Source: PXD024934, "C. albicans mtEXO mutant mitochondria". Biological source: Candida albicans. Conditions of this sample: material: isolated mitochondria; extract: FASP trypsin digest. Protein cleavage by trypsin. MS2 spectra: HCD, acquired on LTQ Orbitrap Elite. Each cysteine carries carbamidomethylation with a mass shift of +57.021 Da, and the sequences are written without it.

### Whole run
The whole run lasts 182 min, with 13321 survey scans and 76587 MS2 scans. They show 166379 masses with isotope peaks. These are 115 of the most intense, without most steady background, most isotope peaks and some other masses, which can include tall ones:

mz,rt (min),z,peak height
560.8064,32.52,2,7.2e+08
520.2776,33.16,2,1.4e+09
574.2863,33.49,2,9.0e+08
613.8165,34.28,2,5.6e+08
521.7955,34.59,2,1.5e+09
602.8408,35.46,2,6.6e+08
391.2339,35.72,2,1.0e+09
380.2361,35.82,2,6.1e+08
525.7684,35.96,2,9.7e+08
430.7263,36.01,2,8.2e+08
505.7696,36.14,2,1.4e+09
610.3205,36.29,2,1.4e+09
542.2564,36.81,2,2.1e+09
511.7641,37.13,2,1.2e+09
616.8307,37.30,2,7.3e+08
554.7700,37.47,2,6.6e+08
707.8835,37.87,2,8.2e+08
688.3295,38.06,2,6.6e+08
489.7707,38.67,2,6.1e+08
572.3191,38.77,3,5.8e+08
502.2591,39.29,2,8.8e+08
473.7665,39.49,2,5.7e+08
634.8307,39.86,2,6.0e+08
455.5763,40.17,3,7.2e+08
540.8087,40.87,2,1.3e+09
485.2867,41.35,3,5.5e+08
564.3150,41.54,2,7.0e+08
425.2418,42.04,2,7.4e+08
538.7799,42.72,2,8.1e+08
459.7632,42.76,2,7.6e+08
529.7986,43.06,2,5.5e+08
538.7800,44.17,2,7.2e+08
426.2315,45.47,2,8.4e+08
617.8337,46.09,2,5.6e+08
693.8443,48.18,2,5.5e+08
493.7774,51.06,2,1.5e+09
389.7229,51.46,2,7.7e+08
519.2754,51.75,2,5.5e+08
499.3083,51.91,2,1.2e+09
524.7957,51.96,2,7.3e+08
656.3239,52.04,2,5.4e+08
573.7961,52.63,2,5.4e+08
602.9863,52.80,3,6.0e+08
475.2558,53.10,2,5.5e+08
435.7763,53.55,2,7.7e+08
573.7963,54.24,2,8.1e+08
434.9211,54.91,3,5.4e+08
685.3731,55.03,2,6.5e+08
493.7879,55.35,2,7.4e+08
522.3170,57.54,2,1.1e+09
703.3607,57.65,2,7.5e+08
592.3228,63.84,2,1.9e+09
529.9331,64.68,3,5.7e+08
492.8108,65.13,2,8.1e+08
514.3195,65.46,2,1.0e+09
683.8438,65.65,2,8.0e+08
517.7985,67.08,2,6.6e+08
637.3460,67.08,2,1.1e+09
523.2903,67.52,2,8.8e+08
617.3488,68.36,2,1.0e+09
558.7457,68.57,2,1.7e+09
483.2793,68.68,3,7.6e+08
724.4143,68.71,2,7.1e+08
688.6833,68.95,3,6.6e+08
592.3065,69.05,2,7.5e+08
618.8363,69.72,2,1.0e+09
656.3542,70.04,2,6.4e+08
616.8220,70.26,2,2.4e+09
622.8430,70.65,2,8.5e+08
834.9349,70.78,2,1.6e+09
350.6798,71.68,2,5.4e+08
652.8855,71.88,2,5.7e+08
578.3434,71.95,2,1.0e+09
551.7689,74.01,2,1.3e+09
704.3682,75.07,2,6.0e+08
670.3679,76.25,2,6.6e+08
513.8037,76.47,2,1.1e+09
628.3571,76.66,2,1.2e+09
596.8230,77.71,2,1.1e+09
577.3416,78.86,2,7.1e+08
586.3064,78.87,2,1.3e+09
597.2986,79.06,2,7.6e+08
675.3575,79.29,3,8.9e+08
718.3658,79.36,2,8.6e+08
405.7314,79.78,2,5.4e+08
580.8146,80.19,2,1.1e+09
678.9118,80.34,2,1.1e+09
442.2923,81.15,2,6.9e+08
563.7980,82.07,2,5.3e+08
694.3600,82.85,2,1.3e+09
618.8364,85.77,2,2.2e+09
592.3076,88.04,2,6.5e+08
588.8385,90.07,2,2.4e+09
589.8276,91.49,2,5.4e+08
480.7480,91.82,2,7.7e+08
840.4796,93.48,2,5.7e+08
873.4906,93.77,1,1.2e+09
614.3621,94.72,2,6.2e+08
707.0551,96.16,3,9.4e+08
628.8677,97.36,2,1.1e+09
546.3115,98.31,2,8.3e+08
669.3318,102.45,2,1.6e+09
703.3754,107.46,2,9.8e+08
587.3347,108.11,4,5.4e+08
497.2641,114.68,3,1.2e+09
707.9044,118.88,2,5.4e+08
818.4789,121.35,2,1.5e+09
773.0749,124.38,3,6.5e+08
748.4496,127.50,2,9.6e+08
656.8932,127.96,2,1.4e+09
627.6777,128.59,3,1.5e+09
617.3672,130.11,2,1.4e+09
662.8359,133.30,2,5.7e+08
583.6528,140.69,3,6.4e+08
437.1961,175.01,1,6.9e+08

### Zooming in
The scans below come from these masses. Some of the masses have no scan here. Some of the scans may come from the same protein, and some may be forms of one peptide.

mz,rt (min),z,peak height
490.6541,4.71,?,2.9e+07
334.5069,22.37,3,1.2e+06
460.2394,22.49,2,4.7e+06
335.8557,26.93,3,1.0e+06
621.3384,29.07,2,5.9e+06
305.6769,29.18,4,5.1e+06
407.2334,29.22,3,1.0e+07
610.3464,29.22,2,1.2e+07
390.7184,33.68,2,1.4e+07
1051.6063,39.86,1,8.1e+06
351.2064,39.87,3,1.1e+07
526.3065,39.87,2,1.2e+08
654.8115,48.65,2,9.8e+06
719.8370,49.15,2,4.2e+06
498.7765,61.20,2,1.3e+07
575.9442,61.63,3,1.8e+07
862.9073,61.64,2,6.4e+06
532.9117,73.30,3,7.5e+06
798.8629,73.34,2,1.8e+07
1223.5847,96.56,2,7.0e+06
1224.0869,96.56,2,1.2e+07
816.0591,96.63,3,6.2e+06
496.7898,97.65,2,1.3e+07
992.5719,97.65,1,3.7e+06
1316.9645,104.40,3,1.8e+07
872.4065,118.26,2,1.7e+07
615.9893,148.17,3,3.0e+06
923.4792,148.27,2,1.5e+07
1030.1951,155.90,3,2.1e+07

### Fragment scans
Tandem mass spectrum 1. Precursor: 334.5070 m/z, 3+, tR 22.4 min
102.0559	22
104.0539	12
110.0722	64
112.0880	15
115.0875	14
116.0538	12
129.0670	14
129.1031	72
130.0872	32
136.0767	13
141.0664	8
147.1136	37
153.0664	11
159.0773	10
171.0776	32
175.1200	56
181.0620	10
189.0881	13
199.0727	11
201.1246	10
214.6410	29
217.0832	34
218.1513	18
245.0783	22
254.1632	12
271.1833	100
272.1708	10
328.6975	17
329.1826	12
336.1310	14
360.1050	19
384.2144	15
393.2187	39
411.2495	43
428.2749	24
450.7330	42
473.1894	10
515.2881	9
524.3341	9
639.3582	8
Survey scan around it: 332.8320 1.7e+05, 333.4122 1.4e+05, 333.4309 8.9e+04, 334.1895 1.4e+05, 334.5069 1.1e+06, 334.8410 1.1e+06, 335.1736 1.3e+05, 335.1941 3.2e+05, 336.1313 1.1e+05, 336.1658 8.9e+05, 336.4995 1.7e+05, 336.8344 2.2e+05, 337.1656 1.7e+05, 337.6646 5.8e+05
Best hit: TDEDIPRR
Match confidence: firm, 99%
Ions assigned:
175.12  y(1)
428.27  y(3)
214.64  y(3) 2+
271.18  y(4) 2+
328.70  y(5) 2+
393.22  y(6) 2+
450.73  y(7) 2+
217.08  b(2)
411.25  y(3)-NH3
524.33  y(4)-NH3
639.36  y(5)-NH3
384.21  y(6)-H2O 2+
199.07  b(2)-H2O
189.09  a(2)
245.08  internal DE
254.16  internal PR
360.11  internal DED
473.19  internal DEDI
102.06  imm. E
112.09  imm. R-NH3

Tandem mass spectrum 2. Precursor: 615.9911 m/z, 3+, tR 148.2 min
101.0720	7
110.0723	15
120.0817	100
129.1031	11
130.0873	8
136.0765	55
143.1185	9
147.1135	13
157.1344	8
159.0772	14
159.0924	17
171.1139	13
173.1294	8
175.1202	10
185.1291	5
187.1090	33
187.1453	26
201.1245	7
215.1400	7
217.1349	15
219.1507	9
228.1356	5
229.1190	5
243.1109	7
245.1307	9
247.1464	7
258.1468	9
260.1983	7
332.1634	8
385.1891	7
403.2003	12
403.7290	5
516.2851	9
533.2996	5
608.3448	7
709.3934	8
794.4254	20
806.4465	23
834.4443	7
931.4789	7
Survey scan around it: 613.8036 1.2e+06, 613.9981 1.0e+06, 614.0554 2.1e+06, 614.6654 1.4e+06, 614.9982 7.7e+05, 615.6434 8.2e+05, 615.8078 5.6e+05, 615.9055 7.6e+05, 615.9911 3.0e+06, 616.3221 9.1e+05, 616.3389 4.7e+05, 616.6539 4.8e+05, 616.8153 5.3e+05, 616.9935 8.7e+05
Best hit: DVPFSAIYFPTYANLK
Match confidence: good, 90%
Ions assigned:
147.11  y(1)
260.20  y(2)
608.34  y(5)
709.39  y(6)
806.45  y(7)
403.73  y(7) 2+
129.10  y(1)-H2O
130.09  y(1)-NH3
187.11  a(2)
157.13  internal AI-CO
159.08  internal SA
185.13  internal AI
217.13  internal PF-CO
228.14  internal NL
245.13  internal PF
332.16  internal PFS
403.20  internal PFSA
516.29  internal PFSAI
120.08  imm. F
136.08  imm. Y

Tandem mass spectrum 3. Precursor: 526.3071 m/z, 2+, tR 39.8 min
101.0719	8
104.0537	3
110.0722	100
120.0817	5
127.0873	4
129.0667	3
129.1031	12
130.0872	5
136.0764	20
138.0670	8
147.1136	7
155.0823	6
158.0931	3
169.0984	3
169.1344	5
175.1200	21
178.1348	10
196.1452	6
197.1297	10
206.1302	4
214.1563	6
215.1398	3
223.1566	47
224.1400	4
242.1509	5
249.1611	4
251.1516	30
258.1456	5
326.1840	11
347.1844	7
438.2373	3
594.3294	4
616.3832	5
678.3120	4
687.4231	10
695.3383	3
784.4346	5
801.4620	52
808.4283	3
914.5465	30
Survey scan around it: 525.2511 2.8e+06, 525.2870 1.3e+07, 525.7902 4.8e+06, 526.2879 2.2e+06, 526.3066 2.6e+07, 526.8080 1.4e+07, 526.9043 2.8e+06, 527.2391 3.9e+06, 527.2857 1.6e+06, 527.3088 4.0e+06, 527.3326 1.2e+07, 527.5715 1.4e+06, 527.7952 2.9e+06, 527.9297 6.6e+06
Best hit: HLNASQIIR
Match confidence: firm, 99%
Ions assigned:
175.12  y(1)
616.38  y(5)
687.42  y(6)
801.46  y(7)
914.55  y(8)
251.15  b(2)
158.09  y(1)-NH3
784.43  y(7)-NH3
347.18  b(3)-H2O
223.16  a(2)
214.16  internal QI-CO
242.15  internal QI
101.07  imm. Q
110.07  imm. H

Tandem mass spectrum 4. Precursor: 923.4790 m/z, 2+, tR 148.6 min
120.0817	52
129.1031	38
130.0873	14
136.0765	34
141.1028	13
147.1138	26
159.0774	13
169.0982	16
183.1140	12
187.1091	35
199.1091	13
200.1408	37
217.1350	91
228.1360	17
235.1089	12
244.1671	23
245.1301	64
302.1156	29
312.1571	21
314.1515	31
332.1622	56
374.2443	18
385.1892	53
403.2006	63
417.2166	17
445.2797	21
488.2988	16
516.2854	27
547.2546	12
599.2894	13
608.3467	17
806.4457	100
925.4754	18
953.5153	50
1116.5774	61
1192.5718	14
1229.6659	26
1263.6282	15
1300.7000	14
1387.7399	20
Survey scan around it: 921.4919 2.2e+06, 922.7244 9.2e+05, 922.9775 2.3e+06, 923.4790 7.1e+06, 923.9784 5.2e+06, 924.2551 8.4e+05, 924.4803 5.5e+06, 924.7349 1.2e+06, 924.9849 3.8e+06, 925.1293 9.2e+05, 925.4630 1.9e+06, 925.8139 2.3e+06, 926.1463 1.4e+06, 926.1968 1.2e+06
Same neutral mass as scan 2, at another charge and at about the same time. The peaks in common include scan 2's y(1), y(5) and y(7).
Best hit: DVPFSAIYFPTYANLK
Match confidence: firm, 99%
Ions assigned:
147.11  y(1)
374.24  y(3)
445.28  y(4)
608.35  y(5)
806.45  y(7)
953.52  y(8)
1116.58  y(9)
1229.67  y(10)
1300.70  y(11)
1387.74  y(12)
312.16  b(3)
129.10  y(1)-H2O
130.09  y(1)-NH3
599.29  b(6)-H2O
187.11  a(2)
159.08  internal SA
199.11  internal PT
200.14  internal NL-CO
217.14  internal PF-CO
228.14  internal NL
235.11  internal FS
245.13  internal PF
314.15  internal PFS-H2O
332.16  internal PFS
403.20  internal PFSA
516.29  internal PFSAI
547.25  internal PTYAN
120.08  imm. F
136.08  imm. Y

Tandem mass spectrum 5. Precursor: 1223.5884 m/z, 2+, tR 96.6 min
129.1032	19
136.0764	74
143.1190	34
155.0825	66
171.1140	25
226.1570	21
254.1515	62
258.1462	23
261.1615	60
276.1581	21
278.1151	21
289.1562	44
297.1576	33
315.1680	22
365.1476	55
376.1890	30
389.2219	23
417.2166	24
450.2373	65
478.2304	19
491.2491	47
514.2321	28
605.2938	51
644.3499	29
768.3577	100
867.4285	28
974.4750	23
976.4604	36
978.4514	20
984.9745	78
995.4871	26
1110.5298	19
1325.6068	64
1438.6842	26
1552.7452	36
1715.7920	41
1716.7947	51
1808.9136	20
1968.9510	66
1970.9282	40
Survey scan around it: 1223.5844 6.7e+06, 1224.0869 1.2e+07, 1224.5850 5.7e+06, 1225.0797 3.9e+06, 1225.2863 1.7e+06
Best hit: GISGYPGVYNLTNDQVYNSQEK
Match confidence: firm, 99%
Ions assigned:
276.16  y(2)
491.25  y(4)
605.29  y(5)
768.36  y(6)
867.43  y(7)
995.49  y(8)
1325.61  y(11)
1438.68  y(12)
1552.75  y(13)
1715.79  y(14)
1968.95  y(17)
984.97  y(17) 2+
171.11  b(2)
258.15  b(3)
315.17  b(4)
478.23  b(5)
129.10  y(1)-H2O
978.45  y(8)-NH3
976.46  y(17)-NH3 2+
297.16  b(4)-H2O
143.12  a(2)
450.24  a(5)
155.08  internal PG
254.15  internal PGV
278.12  internal YN
365.15  internal YNS
417.22  internal YPGV
136.08  imm. Y
1716.79  y(14) isotope

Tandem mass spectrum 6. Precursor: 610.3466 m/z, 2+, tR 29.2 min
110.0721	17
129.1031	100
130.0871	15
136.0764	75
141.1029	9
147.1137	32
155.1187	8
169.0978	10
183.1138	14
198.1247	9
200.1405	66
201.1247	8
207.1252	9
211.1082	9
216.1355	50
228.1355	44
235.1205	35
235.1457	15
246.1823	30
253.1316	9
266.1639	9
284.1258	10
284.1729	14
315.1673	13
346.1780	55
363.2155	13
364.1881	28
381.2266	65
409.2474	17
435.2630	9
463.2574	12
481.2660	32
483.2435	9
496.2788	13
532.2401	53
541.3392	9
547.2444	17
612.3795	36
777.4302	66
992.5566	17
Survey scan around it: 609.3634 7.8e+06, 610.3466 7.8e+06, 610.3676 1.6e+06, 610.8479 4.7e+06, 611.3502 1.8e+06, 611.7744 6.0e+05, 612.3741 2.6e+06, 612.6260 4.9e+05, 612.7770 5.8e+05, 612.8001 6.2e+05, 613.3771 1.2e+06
Best hit: NLSKPGEIPHK
Match confidence: firm, 99%
Ions assigned:
147.11  y(1)
284.17  y(2)
381.23  y(3)
777.43  y(7)
992.56  y(9)
228.14  b(2)
315.17  b(3)
129.10  y(1)-H2O
130.09  y(1)-NH3
266.16  y(2)-H2O
363.22  y(3)-H2O
211.11  b(2)-NH3
200.14  a(2)
284.13  internal PGE
110.07  imm. H

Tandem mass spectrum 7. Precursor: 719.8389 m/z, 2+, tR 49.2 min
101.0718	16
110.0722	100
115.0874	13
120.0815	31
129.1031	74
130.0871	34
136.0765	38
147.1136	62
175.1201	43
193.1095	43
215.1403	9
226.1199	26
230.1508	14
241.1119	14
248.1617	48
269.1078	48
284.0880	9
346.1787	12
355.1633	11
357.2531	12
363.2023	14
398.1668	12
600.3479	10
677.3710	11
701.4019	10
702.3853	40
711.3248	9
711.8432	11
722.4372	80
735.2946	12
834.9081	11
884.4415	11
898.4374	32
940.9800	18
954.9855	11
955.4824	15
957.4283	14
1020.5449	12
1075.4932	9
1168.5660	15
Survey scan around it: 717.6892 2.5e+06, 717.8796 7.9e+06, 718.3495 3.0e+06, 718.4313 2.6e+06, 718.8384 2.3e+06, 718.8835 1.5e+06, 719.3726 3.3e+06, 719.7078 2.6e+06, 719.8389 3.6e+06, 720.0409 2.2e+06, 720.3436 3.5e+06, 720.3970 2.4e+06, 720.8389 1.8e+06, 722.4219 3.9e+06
Best hit: HMFGFDPNDKTK as its M+2 isotope
Match confidence: fair, 75%
Ions assigned:
147.11  y(1)
248.16  y(2)
702.39  y(6)
1168.57  y(10)
269.11  b(2)
735.29  b(6)
129.10  y(1)-H2O
130.09  y(1)-NH3
230.15  y(2)-H2O
398.17  b(3)-H2O
241.11  a(2)
110.07  imm. H
120.08  imm. F

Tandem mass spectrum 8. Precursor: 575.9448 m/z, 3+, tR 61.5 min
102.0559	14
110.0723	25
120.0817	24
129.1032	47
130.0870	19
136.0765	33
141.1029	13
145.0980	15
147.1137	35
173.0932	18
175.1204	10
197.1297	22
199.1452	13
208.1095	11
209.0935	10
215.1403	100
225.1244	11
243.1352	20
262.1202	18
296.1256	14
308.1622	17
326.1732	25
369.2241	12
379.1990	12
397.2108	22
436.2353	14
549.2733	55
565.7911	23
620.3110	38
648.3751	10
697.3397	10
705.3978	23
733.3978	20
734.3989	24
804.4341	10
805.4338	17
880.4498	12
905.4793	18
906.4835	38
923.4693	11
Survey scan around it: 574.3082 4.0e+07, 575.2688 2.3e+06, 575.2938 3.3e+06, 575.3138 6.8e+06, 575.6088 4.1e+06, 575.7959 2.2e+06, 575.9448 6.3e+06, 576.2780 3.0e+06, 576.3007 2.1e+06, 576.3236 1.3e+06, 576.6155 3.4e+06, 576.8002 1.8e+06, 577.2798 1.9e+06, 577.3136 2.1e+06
Best hit: HNALYDNSLDCFKK as its M+1 isotope
Match confidence: tentative, 55%
Ions assigned:
147.11  y(1)
697.34  y(5)
436.24  b(4)
129.10  y(1)-H2O
130.09  y(1)-NH3
110.07  imm. H
120.08  imm. F
136.08  imm. Y

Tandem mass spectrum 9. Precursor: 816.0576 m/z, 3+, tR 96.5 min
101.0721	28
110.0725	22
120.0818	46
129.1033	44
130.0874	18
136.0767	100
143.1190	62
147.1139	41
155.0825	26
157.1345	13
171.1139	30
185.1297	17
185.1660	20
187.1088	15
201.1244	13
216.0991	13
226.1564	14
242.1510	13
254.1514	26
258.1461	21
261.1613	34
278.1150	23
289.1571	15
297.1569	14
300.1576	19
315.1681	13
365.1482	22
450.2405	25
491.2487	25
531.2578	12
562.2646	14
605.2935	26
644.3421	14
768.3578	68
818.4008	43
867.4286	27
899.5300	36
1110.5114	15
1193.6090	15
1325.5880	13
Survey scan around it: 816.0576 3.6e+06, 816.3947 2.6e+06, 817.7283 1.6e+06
The same neutral mass as scan 5, in a different charge state and at about the same time. The peaks in common include that scan's b(2), b(3), b(4), y(4), y(5), y(6) and y(7).
Best hit: GISGYPGVYNLTNDQVYNSQEK
Match confidence: good, 90%
Ions assigned:
147.11  y(1)
491.25  y(4)
605.29  y(5)
768.36  y(6)
867.43  y(7)
1110.51  y(9)
171.11  b(2)
258.15  b(3)
315.17  b(4)
129.10  y(1)-H2O
130.09  y(1)-NH3
297.16  b(4)-H2O
143.12  a(2)
155.08  internal PG
201.12  internal IS
216.10  internal TN
254.15  internal PGV
278.12  internal YN
365.15  internal YNS
531.26  internal PGVYN
644.34  internal PGVYNL
101.07  imm. Q
136.08  imm. Y

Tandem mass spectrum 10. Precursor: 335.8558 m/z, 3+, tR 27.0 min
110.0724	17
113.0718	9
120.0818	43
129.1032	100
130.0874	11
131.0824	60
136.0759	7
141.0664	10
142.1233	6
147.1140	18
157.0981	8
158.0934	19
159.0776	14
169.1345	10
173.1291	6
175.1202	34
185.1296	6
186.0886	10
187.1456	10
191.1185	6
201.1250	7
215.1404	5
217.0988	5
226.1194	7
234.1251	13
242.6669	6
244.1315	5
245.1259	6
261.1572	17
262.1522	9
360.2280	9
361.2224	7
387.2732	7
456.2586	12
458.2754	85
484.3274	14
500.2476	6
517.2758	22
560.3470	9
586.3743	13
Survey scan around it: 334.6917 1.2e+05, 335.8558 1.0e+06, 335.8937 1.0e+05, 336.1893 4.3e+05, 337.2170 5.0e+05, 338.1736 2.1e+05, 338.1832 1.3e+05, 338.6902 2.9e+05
Best hit: SANFKPVSR
Match confidence: firm, 99%
Ions assigned:
175.12  y(1)
262.15  y(2)
361.22  y(3)
458.28  y(4)
586.37  y(5)
159.08  b(2)
158.09  y(1)-NH3
141.07  b(2)-H2O
131.08  a(2)
245.13  a(3)
186.09  internal AN
120.08  imm. F

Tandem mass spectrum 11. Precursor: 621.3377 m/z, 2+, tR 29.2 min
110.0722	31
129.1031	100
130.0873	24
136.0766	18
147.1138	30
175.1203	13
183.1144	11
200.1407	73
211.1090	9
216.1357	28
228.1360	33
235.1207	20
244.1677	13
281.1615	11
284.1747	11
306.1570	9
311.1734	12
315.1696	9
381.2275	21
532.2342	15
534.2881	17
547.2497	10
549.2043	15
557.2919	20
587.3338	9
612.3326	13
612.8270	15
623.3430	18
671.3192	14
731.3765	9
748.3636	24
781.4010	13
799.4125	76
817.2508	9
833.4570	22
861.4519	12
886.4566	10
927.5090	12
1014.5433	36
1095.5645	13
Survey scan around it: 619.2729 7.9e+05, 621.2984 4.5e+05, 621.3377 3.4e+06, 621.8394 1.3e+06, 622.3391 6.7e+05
Compared with scan 6, the neutral mass is about 21.98 Da heavier. Shared peaks include scan 6's b(2), b(3), y(1), y(2) and y(3). Shifted by that mass: that scan's y(7) to 799.41, y(9) to 1014.54.
Best hit: NLSKPGEIPHK with a sodium ion in place of a proton (+21.982 Da); the site is not settled
Match confidence: good, 90%
Ions assigned:
147.11  y(1)
284.17  y(2)
381.23  y(3)
799.41  y(7)
927.51  y(8)
1014.54  y(9)
228.14  b(2)
315.17  b(3)
748.36  b(7)
861.45  b(8)
1095.56  b(10)
129.10  y(1)-H2O
130.09  y(1)-NH3
781.40  y(7)-H2O
211.11  b(2)-NH3
200.14  a(2)
833.46  a(8)
612.33  prec-H2O 2+
612.83  prec-NH3 2+
216.14  internal SK
235.12  internal PH
110.07  imm. H

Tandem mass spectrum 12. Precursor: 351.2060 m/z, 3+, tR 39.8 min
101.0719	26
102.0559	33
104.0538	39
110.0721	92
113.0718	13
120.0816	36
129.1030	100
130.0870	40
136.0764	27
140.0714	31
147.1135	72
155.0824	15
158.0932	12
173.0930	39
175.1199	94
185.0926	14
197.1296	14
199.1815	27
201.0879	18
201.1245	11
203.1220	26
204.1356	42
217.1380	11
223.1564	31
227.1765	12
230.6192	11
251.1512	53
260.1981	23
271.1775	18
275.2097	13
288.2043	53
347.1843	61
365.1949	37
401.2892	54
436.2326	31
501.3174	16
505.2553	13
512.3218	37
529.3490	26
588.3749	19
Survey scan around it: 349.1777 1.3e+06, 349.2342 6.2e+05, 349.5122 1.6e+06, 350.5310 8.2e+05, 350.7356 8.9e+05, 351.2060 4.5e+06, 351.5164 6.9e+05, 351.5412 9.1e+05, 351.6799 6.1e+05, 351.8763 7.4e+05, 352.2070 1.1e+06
Best hit: HLNASQIIR
Match confidence: firm, 99%
Ions assigned:
175.12  y(1)
288.20  y(2)
401.29  y(3)
529.35  y(4)
251.15  b(2)
365.19  b(3)
436.23  b(4)
158.09  y(1)-NH3
271.18  y(2)-NH3
512.32  y(4)-NH3
347.18  b(3)-H2O
505.26  b(5)-H2O
223.16  a(2)
199.18  internal II-CO
227.18  internal II
101.07  imm. Q
110.07  imm. H

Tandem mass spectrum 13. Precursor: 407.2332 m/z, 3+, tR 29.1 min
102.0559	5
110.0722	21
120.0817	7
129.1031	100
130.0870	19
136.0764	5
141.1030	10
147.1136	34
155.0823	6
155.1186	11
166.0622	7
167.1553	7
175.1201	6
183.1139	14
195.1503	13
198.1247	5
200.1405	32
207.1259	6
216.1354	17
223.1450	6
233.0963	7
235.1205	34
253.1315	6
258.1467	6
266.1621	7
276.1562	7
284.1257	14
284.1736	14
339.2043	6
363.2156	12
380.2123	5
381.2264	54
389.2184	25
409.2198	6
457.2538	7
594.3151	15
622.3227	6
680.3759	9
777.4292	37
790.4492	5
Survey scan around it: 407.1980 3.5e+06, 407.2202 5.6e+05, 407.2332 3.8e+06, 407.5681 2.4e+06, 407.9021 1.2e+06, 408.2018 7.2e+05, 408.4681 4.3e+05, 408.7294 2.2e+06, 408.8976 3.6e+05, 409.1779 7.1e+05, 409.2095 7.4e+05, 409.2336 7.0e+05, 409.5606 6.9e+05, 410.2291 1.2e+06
The same neutral mass as scan 6, in a different charge state and at about the same time. Recurring here: scan 6's y(1), y(2), y(3) and y(7).
Best hit: NLSKPGEIPHK
Match confidence: firm, 99%
Ions assigned:
147.11  y(1)
284.17  y(2)
381.23  y(3)
680.38  y(6)
777.43  y(7)
389.22  y(7) 2+
129.10  y(1)-H2O
130.09  y(1)-NH3
266.16  y(2)-H2O
363.22  y(3)-H2O
380.21  y(7)-H2O 2+
200.14  a(2)
155.08  internal PG
198.12  internal SK-H2O
207.13  internal PH-CO
216.14  internal SK
235.12  internal PH
284.13  internal PGE
102.06  imm. E
110.07  imm. H

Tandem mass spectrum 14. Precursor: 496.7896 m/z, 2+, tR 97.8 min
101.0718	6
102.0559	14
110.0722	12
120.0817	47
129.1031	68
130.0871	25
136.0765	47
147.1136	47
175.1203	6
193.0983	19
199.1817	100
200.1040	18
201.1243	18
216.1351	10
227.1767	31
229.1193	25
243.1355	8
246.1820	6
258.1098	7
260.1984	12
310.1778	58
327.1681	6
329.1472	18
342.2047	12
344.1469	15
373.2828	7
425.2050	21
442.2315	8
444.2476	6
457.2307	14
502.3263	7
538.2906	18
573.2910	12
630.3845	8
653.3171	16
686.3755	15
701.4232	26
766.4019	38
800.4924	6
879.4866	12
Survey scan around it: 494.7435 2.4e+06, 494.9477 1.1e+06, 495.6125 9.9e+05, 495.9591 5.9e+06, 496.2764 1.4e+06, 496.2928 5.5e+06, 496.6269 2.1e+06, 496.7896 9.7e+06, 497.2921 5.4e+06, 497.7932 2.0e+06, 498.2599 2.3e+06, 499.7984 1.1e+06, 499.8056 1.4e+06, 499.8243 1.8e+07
Best hit: LLLDIDYK
Match confidence: firm, 99%
Ions assigned:
147.11  y(1)
310.18  y(2)
425.21  y(3)
538.29  y(4)
653.32  y(5)
766.40  y(6)
879.49  y(7)
227.18  b(2)
129.10  y(1)-H2O
130.09  y(1)-NH3
199.18  a(2)
201.12  internal LD-CO
229.12  internal LD
342.20  internal LLD
344.15  internal DID
457.23  internal LDID
136.08  imm. Y

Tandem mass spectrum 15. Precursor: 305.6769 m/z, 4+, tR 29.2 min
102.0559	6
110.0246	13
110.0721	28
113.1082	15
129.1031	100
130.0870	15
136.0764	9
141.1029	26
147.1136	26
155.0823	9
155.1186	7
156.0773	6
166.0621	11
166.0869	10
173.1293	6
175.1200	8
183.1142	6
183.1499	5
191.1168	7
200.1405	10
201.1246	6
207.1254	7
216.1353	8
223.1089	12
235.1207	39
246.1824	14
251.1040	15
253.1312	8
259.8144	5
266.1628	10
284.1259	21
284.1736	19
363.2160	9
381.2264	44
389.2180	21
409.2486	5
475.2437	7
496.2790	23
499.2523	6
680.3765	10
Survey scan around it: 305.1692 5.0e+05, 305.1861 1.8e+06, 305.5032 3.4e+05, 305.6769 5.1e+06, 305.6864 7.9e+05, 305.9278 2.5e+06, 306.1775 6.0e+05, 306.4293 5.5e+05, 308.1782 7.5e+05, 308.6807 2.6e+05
Same neutral mass as scan 6, in a different charge state and at about the same time. Shared peaks include scan 6's y(1), y(2) and y(3).
Best hit: NLSKPGEIPHK
Match confidence: firm, 99%
Ions assigned:
147.11  y(1)
284.17  y(2)
381.23  y(3)
191.12  y(3) 2+
680.38  y(6)
389.22  y(7) 2+
259.81  y(7) 3+
129.10  y(1)-H2O
130.09  y(1)-NH3
266.16  y(2)-H2O
363.22  y(3)-H2O
200.14  a(2)
284.13  internal PGE
102.06  imm. E
110.07  imm. H

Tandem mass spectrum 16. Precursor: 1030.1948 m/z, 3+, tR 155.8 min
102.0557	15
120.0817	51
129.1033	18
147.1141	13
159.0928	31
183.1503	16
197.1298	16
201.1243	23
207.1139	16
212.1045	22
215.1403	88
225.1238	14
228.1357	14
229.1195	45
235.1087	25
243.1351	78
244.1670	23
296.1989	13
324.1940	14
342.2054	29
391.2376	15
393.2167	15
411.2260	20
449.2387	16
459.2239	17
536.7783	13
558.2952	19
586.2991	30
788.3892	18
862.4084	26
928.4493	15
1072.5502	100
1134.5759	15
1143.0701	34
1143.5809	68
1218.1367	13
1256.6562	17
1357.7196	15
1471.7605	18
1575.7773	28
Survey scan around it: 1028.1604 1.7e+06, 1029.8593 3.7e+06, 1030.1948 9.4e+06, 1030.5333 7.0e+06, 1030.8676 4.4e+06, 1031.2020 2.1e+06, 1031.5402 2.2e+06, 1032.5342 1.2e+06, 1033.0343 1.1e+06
Best hit: ELVSFLNPNFNNNLNTLAPIFEHSQSK as its M+1 isotope
Match confidence: good, 85%
Ions assigned:
147.11  y(1)
449.24  y(4)
225.12  y(4) 2+
586.30  y(5)
862.41  y(7)
1072.55  y(9)
536.78  y(9) 2+
1143.58  y(10)
1256.66  y(11)
1357.72  y(12)
1471.76  y(13)
1143.07  y(20) 2+
243.14  b(2)
342.21  b(3)
129.10  y(1)-H2O
1134.58  y(20)-NH3 2+
324.19  b(3)-H2O
411.23  b(4)-H2O
558.30  b(5)-H2O
102.06  a(1)
215.14  a(2)
207.11  internal SF-CO
212.10  internal NP
228.14  internal LN
235.11  internal SF
120.08  imm. F

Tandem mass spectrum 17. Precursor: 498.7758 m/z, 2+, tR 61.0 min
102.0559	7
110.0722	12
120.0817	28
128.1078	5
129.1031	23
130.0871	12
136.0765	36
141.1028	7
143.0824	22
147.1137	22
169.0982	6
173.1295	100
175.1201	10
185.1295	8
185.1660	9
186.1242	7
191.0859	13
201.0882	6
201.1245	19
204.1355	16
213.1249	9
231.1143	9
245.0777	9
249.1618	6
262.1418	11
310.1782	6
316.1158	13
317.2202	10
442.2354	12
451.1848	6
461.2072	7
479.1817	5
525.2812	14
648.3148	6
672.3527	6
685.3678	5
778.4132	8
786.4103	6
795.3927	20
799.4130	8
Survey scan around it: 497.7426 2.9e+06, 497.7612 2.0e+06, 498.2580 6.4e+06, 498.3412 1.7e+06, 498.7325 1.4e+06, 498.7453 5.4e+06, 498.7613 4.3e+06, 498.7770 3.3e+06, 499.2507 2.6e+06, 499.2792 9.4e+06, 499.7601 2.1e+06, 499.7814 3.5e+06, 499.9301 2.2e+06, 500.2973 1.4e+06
Best hit: LPAEYIYK
Match confidence: firm, 99%
Ions assigned:
147.11  y(1)
310.18  y(2)
786.41  y(6)
442.24  y(7) 2+
129.10  y(1)-H2O
130.09  y(1)-NH3
102.06  imm. E
136.08  imm. Y

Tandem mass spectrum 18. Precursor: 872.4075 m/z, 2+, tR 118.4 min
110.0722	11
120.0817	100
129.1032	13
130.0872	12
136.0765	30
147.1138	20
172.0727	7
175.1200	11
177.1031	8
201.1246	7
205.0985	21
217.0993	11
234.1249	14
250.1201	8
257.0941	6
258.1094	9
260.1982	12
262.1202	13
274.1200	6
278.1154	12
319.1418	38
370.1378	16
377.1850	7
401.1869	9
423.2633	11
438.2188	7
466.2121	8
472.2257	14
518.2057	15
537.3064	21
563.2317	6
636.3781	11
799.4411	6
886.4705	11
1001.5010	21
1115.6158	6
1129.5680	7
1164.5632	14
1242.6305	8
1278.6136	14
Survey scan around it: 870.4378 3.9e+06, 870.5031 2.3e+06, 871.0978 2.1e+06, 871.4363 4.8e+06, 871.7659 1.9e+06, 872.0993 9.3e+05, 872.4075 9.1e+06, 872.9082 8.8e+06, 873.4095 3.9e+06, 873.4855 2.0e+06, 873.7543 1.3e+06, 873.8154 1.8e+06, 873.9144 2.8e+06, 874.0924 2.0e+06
Best hit: FGNFNYDSYVNYIK
Match confidence: firm, 99%
Ions assigned:
147.11  y(1)
260.20  y(2)
423.26  y(3)
537.31  y(4)
636.38  y(5)
799.44  y(6)
886.47  y(7)
1001.50  y(8)
1164.56  y(9)
1278.61  y(10)
205.10  b(2)
319.14  b(3)
466.21  b(4)
129.10  y(1)-H2O
130.09  y(1)-NH3
563.23  b(5)-NH3
177.10  a(2)
438.22  a(4)
172.07  internal GN
234.12  internal NF-CO
250.12  internal NY-CO
262.12  internal NF
278.12  internal NY
377.19  internal YVN
120.08  imm. F
136.08  imm. Y

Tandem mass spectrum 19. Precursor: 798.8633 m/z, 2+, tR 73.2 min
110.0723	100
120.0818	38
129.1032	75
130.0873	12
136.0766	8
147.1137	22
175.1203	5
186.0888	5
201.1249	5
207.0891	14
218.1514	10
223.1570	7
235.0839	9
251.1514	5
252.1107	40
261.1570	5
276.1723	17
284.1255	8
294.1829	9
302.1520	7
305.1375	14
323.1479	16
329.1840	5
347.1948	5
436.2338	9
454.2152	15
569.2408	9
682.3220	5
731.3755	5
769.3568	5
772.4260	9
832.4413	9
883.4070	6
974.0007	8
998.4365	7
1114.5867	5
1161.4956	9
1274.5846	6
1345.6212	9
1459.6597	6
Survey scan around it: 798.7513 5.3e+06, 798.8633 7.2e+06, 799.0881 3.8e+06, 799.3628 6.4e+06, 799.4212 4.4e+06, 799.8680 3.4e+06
Best hit: HNALYDNSLDCFK
Match confidence: firm, 99%
Ions assigned:
147.11  y(1)
294.18  y(2)
454.22  y(3)
569.24  y(4)
682.32  y(5)
769.36  y(6)
883.41  y(7)
998.44  y(8)
1161.50  y(9)
1274.58  y(10)
1345.62  y(11)
1459.66  y(12)
252.11  b(2)
323.15  b(3)
436.23  b(4)
129.10  y(1)-H2O
130.09  y(1)-NH3
276.17  y(2)-H2O
235.08  b(2)-NH3
305.14  b(3)-H2O
186.09  internal NA
201.12  internal SL
110.07  imm. H
120.08  imm. F
136.08  imm. Y

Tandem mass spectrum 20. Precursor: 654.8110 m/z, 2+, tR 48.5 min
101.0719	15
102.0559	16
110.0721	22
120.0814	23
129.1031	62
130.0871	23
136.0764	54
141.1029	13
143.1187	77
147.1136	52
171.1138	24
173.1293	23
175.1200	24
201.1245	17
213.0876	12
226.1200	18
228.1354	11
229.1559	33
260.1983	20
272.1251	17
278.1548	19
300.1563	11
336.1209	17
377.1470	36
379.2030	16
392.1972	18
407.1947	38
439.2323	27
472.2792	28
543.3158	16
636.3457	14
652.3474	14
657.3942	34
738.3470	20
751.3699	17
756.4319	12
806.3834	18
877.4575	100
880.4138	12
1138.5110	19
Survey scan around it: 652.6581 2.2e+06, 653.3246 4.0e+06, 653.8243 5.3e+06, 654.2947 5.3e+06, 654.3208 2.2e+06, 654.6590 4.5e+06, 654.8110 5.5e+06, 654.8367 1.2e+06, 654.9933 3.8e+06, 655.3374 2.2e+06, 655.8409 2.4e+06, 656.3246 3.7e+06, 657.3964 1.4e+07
Best hit: GIGSNEDGSITMK
Match confidence: firm, 99%
Ions assigned:
147.11  y(1)
278.15  y(2)
379.20  y(3)
636.35  y(6)
751.37  y(7)
880.41  y(8)
1138.51  y(11)
171.11  b(2)
228.14  b(3)
129.10  y(1)-H2O
130.09  y(1)-NH3
143.12  a(2)
102.06  imm. E
Probable co-eluting peptide: KYGQSAGNVGDEGGVAPDIK, charge 3, m/z 654.66; its peaks: y(2) 260.20, y(4) 472.28, y(5) 543.32, y(8) 756.43, b(8) 806.38

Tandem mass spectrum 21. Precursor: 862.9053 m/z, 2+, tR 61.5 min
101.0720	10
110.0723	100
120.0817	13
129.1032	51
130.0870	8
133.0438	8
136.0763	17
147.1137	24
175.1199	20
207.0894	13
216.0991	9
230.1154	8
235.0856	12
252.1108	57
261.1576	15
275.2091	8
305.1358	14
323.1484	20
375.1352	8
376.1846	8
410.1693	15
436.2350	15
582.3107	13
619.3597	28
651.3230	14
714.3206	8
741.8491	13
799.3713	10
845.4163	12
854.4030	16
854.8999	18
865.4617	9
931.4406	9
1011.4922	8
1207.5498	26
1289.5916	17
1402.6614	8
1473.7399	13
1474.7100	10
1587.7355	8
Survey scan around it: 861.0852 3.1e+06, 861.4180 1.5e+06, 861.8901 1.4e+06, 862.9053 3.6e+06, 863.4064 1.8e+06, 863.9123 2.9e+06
Against scan 19, this peptide measures about 128.08 Da heavier. The peaks in common include scan 19's b(2), b(3), b(4) and y(1). Moved by the same mass: that scan's y(3) to 582.31 (y(4) here), y(7) to 1011.49 (y(8) here), y(9) to 1289.59 (y(10) here).
Best hit: HNALYDNSLDCFKK
Match confidence: good, 90%
Ions assigned:
147.11  y(1)
275.21  y(2)
582.31  y(4)
1011.49  y(8)
1289.59  y(10)
252.11  b(2)
323.15  b(3)
436.24  b(4)
714.32  b(6)
129.10  y(1)-H2O
130.09  y(1)-NH3
235.09  b(2)-NH3
305.14  b(3)-H2O
854.40  prec-NH3 2+
110.07  imm. H
120.08  imm. F
133.04  imm. C(cam)
136.08  imm. Y
854.90  prec-NH3 2+ isotope

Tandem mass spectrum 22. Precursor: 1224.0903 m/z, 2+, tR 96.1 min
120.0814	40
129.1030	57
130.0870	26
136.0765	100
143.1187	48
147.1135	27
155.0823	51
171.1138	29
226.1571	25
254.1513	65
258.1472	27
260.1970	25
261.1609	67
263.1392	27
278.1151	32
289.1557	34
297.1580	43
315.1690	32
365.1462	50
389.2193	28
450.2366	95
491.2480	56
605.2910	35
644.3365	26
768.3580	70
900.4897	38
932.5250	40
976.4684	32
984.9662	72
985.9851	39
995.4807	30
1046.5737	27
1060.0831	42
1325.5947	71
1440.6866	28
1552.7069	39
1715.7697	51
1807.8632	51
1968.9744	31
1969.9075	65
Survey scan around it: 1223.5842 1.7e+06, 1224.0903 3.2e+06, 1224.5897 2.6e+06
Best hit: GISGYPGVYNLTNDQVYNSQEK as its M+1 isotope
Match confidence: firm, 99%
Ions assigned:
147.11  y(1)
491.25  y(4)
605.29  y(5)
768.36  y(6)
995.48  y(8)
1325.59  y(11)
1552.71  y(13)
1715.77  y(14)
984.97  y(17) 2+
171.11  b(2)
258.15  b(3)
315.17  b(4)
129.10  y(1)-H2O
130.09  y(1)-NH3
976.47  y(17)-NH3 2+
297.16  b(4)-H2O
143.12  a(2)
155.08  internal PG
254.15  internal PGV
263.14  internal VY
278.12  internal YN
365.15  internal YNS
136.08  imm. Y

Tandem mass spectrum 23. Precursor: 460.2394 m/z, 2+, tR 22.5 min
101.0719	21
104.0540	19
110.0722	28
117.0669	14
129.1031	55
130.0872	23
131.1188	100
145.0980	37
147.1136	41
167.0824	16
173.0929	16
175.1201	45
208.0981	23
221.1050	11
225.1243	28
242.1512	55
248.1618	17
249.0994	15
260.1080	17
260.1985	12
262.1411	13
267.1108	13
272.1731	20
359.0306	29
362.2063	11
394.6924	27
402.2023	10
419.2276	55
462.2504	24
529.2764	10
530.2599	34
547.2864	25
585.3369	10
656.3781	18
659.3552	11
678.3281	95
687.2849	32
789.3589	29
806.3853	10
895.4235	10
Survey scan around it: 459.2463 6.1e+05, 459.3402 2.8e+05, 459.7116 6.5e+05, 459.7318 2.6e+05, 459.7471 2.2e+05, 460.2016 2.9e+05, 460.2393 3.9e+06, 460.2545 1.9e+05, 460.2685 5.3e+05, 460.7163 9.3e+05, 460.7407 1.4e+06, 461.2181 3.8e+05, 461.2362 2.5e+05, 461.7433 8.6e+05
Best hit: LQMQGNTK
Match confidence: firm, 99%
Ions assigned:
147.11  y(1)
248.16  y(2)
362.21  y(3)
419.23  y(4)
547.29  y(5)
678.33  y(6)
806.39  y(7)
242.15  b(2)
129.10  y(1)-H2O
130.09  y(1)-NH3
402.20  y(4)-NH3
529.28  y(5)-H2O
530.26  y(5)-NH3
789.36  y(7)-NH3
394.69  y(7)-H2O 2+
225.12  b(2)-NH3
260.11  internal QM
101.07  imm. Q
104.05  imm. M

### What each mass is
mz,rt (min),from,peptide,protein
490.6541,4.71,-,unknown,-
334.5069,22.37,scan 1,TDEDIPRR,AGC1
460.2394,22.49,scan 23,LQMQGNTK,AGC1
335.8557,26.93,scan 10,SANFKPVSR,AGC1
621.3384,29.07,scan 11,"NLSKPGEIPHK, carrying a sodium ion in place of a proton (+21.982 Da) at an undetermined site",AGC1
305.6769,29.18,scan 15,NLSKPGEIPHK,AGC1
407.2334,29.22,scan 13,NLSKPGEIPHK,AGC1
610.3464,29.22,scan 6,NLSKPGEIPHK,AGC1
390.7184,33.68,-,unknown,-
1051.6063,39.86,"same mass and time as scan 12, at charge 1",HLNASQIIR,AGC1
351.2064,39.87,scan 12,HLNASQIIR,AGC1
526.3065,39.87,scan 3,HLNASQIIR,AGC1
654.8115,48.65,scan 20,GIGSNEDGSITMK,AGC1
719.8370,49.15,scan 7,HMFGFDPNDKTK as its M+2 isotope (uncertain),"AGC1, if the peptide is right"
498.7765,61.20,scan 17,LPAEYIYK,AGC1
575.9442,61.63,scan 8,HNALYDNSLDCFKK as its M+1 isotope (uncertain),"AGC1, if the peptide is right"
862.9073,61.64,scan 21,HNALYDNSLDCFKK,AGC1
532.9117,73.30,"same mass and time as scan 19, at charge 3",HNALYDNSLDCFK,AGC1
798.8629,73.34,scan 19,HNALYDNSLDCFK,AGC1
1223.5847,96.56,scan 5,GISGYPGVYNLTNDQVYNSQEK,AGC1
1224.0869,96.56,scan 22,GISGYPGVYNLTNDQVYNSQEK as its M+1 isotope,AGC1
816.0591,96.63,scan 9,GISGYPGVYNLTNDQVYNSQEK,AGC1
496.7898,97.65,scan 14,LLLDIDYK,AGC1
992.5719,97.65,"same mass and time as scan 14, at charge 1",LLLDIDYK,AGC1
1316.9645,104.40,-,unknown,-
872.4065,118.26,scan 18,FGNFNYDSYVNYIK,AGC1
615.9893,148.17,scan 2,DVPFSAIYFPTYANLK,AGC1
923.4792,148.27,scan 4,DVPFSAIYFPTYANLK,AGC1
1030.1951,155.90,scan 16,ELVSFLNPNFNNNLNTLAPIFEHSQSK as its M+1 isotope,AGC1

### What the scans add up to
- Scans 1, 2, 3, 4, 5, 6, 9, 10, 11, 12, 13, 14, 15, 16, 17, 18, 19, 20, 21, 22 and 23: 14 peptides of Mitochondrial aspartate-glutamate transporter AGC1 (AGC1, Q5AL11). These scans cover residues 264-272, 286-320, 371-384, 421-433, 460-487, 505-520, 640-661, 694-701 and 708-729 of its 731 residues. Scans 7 and 8 may belong here too.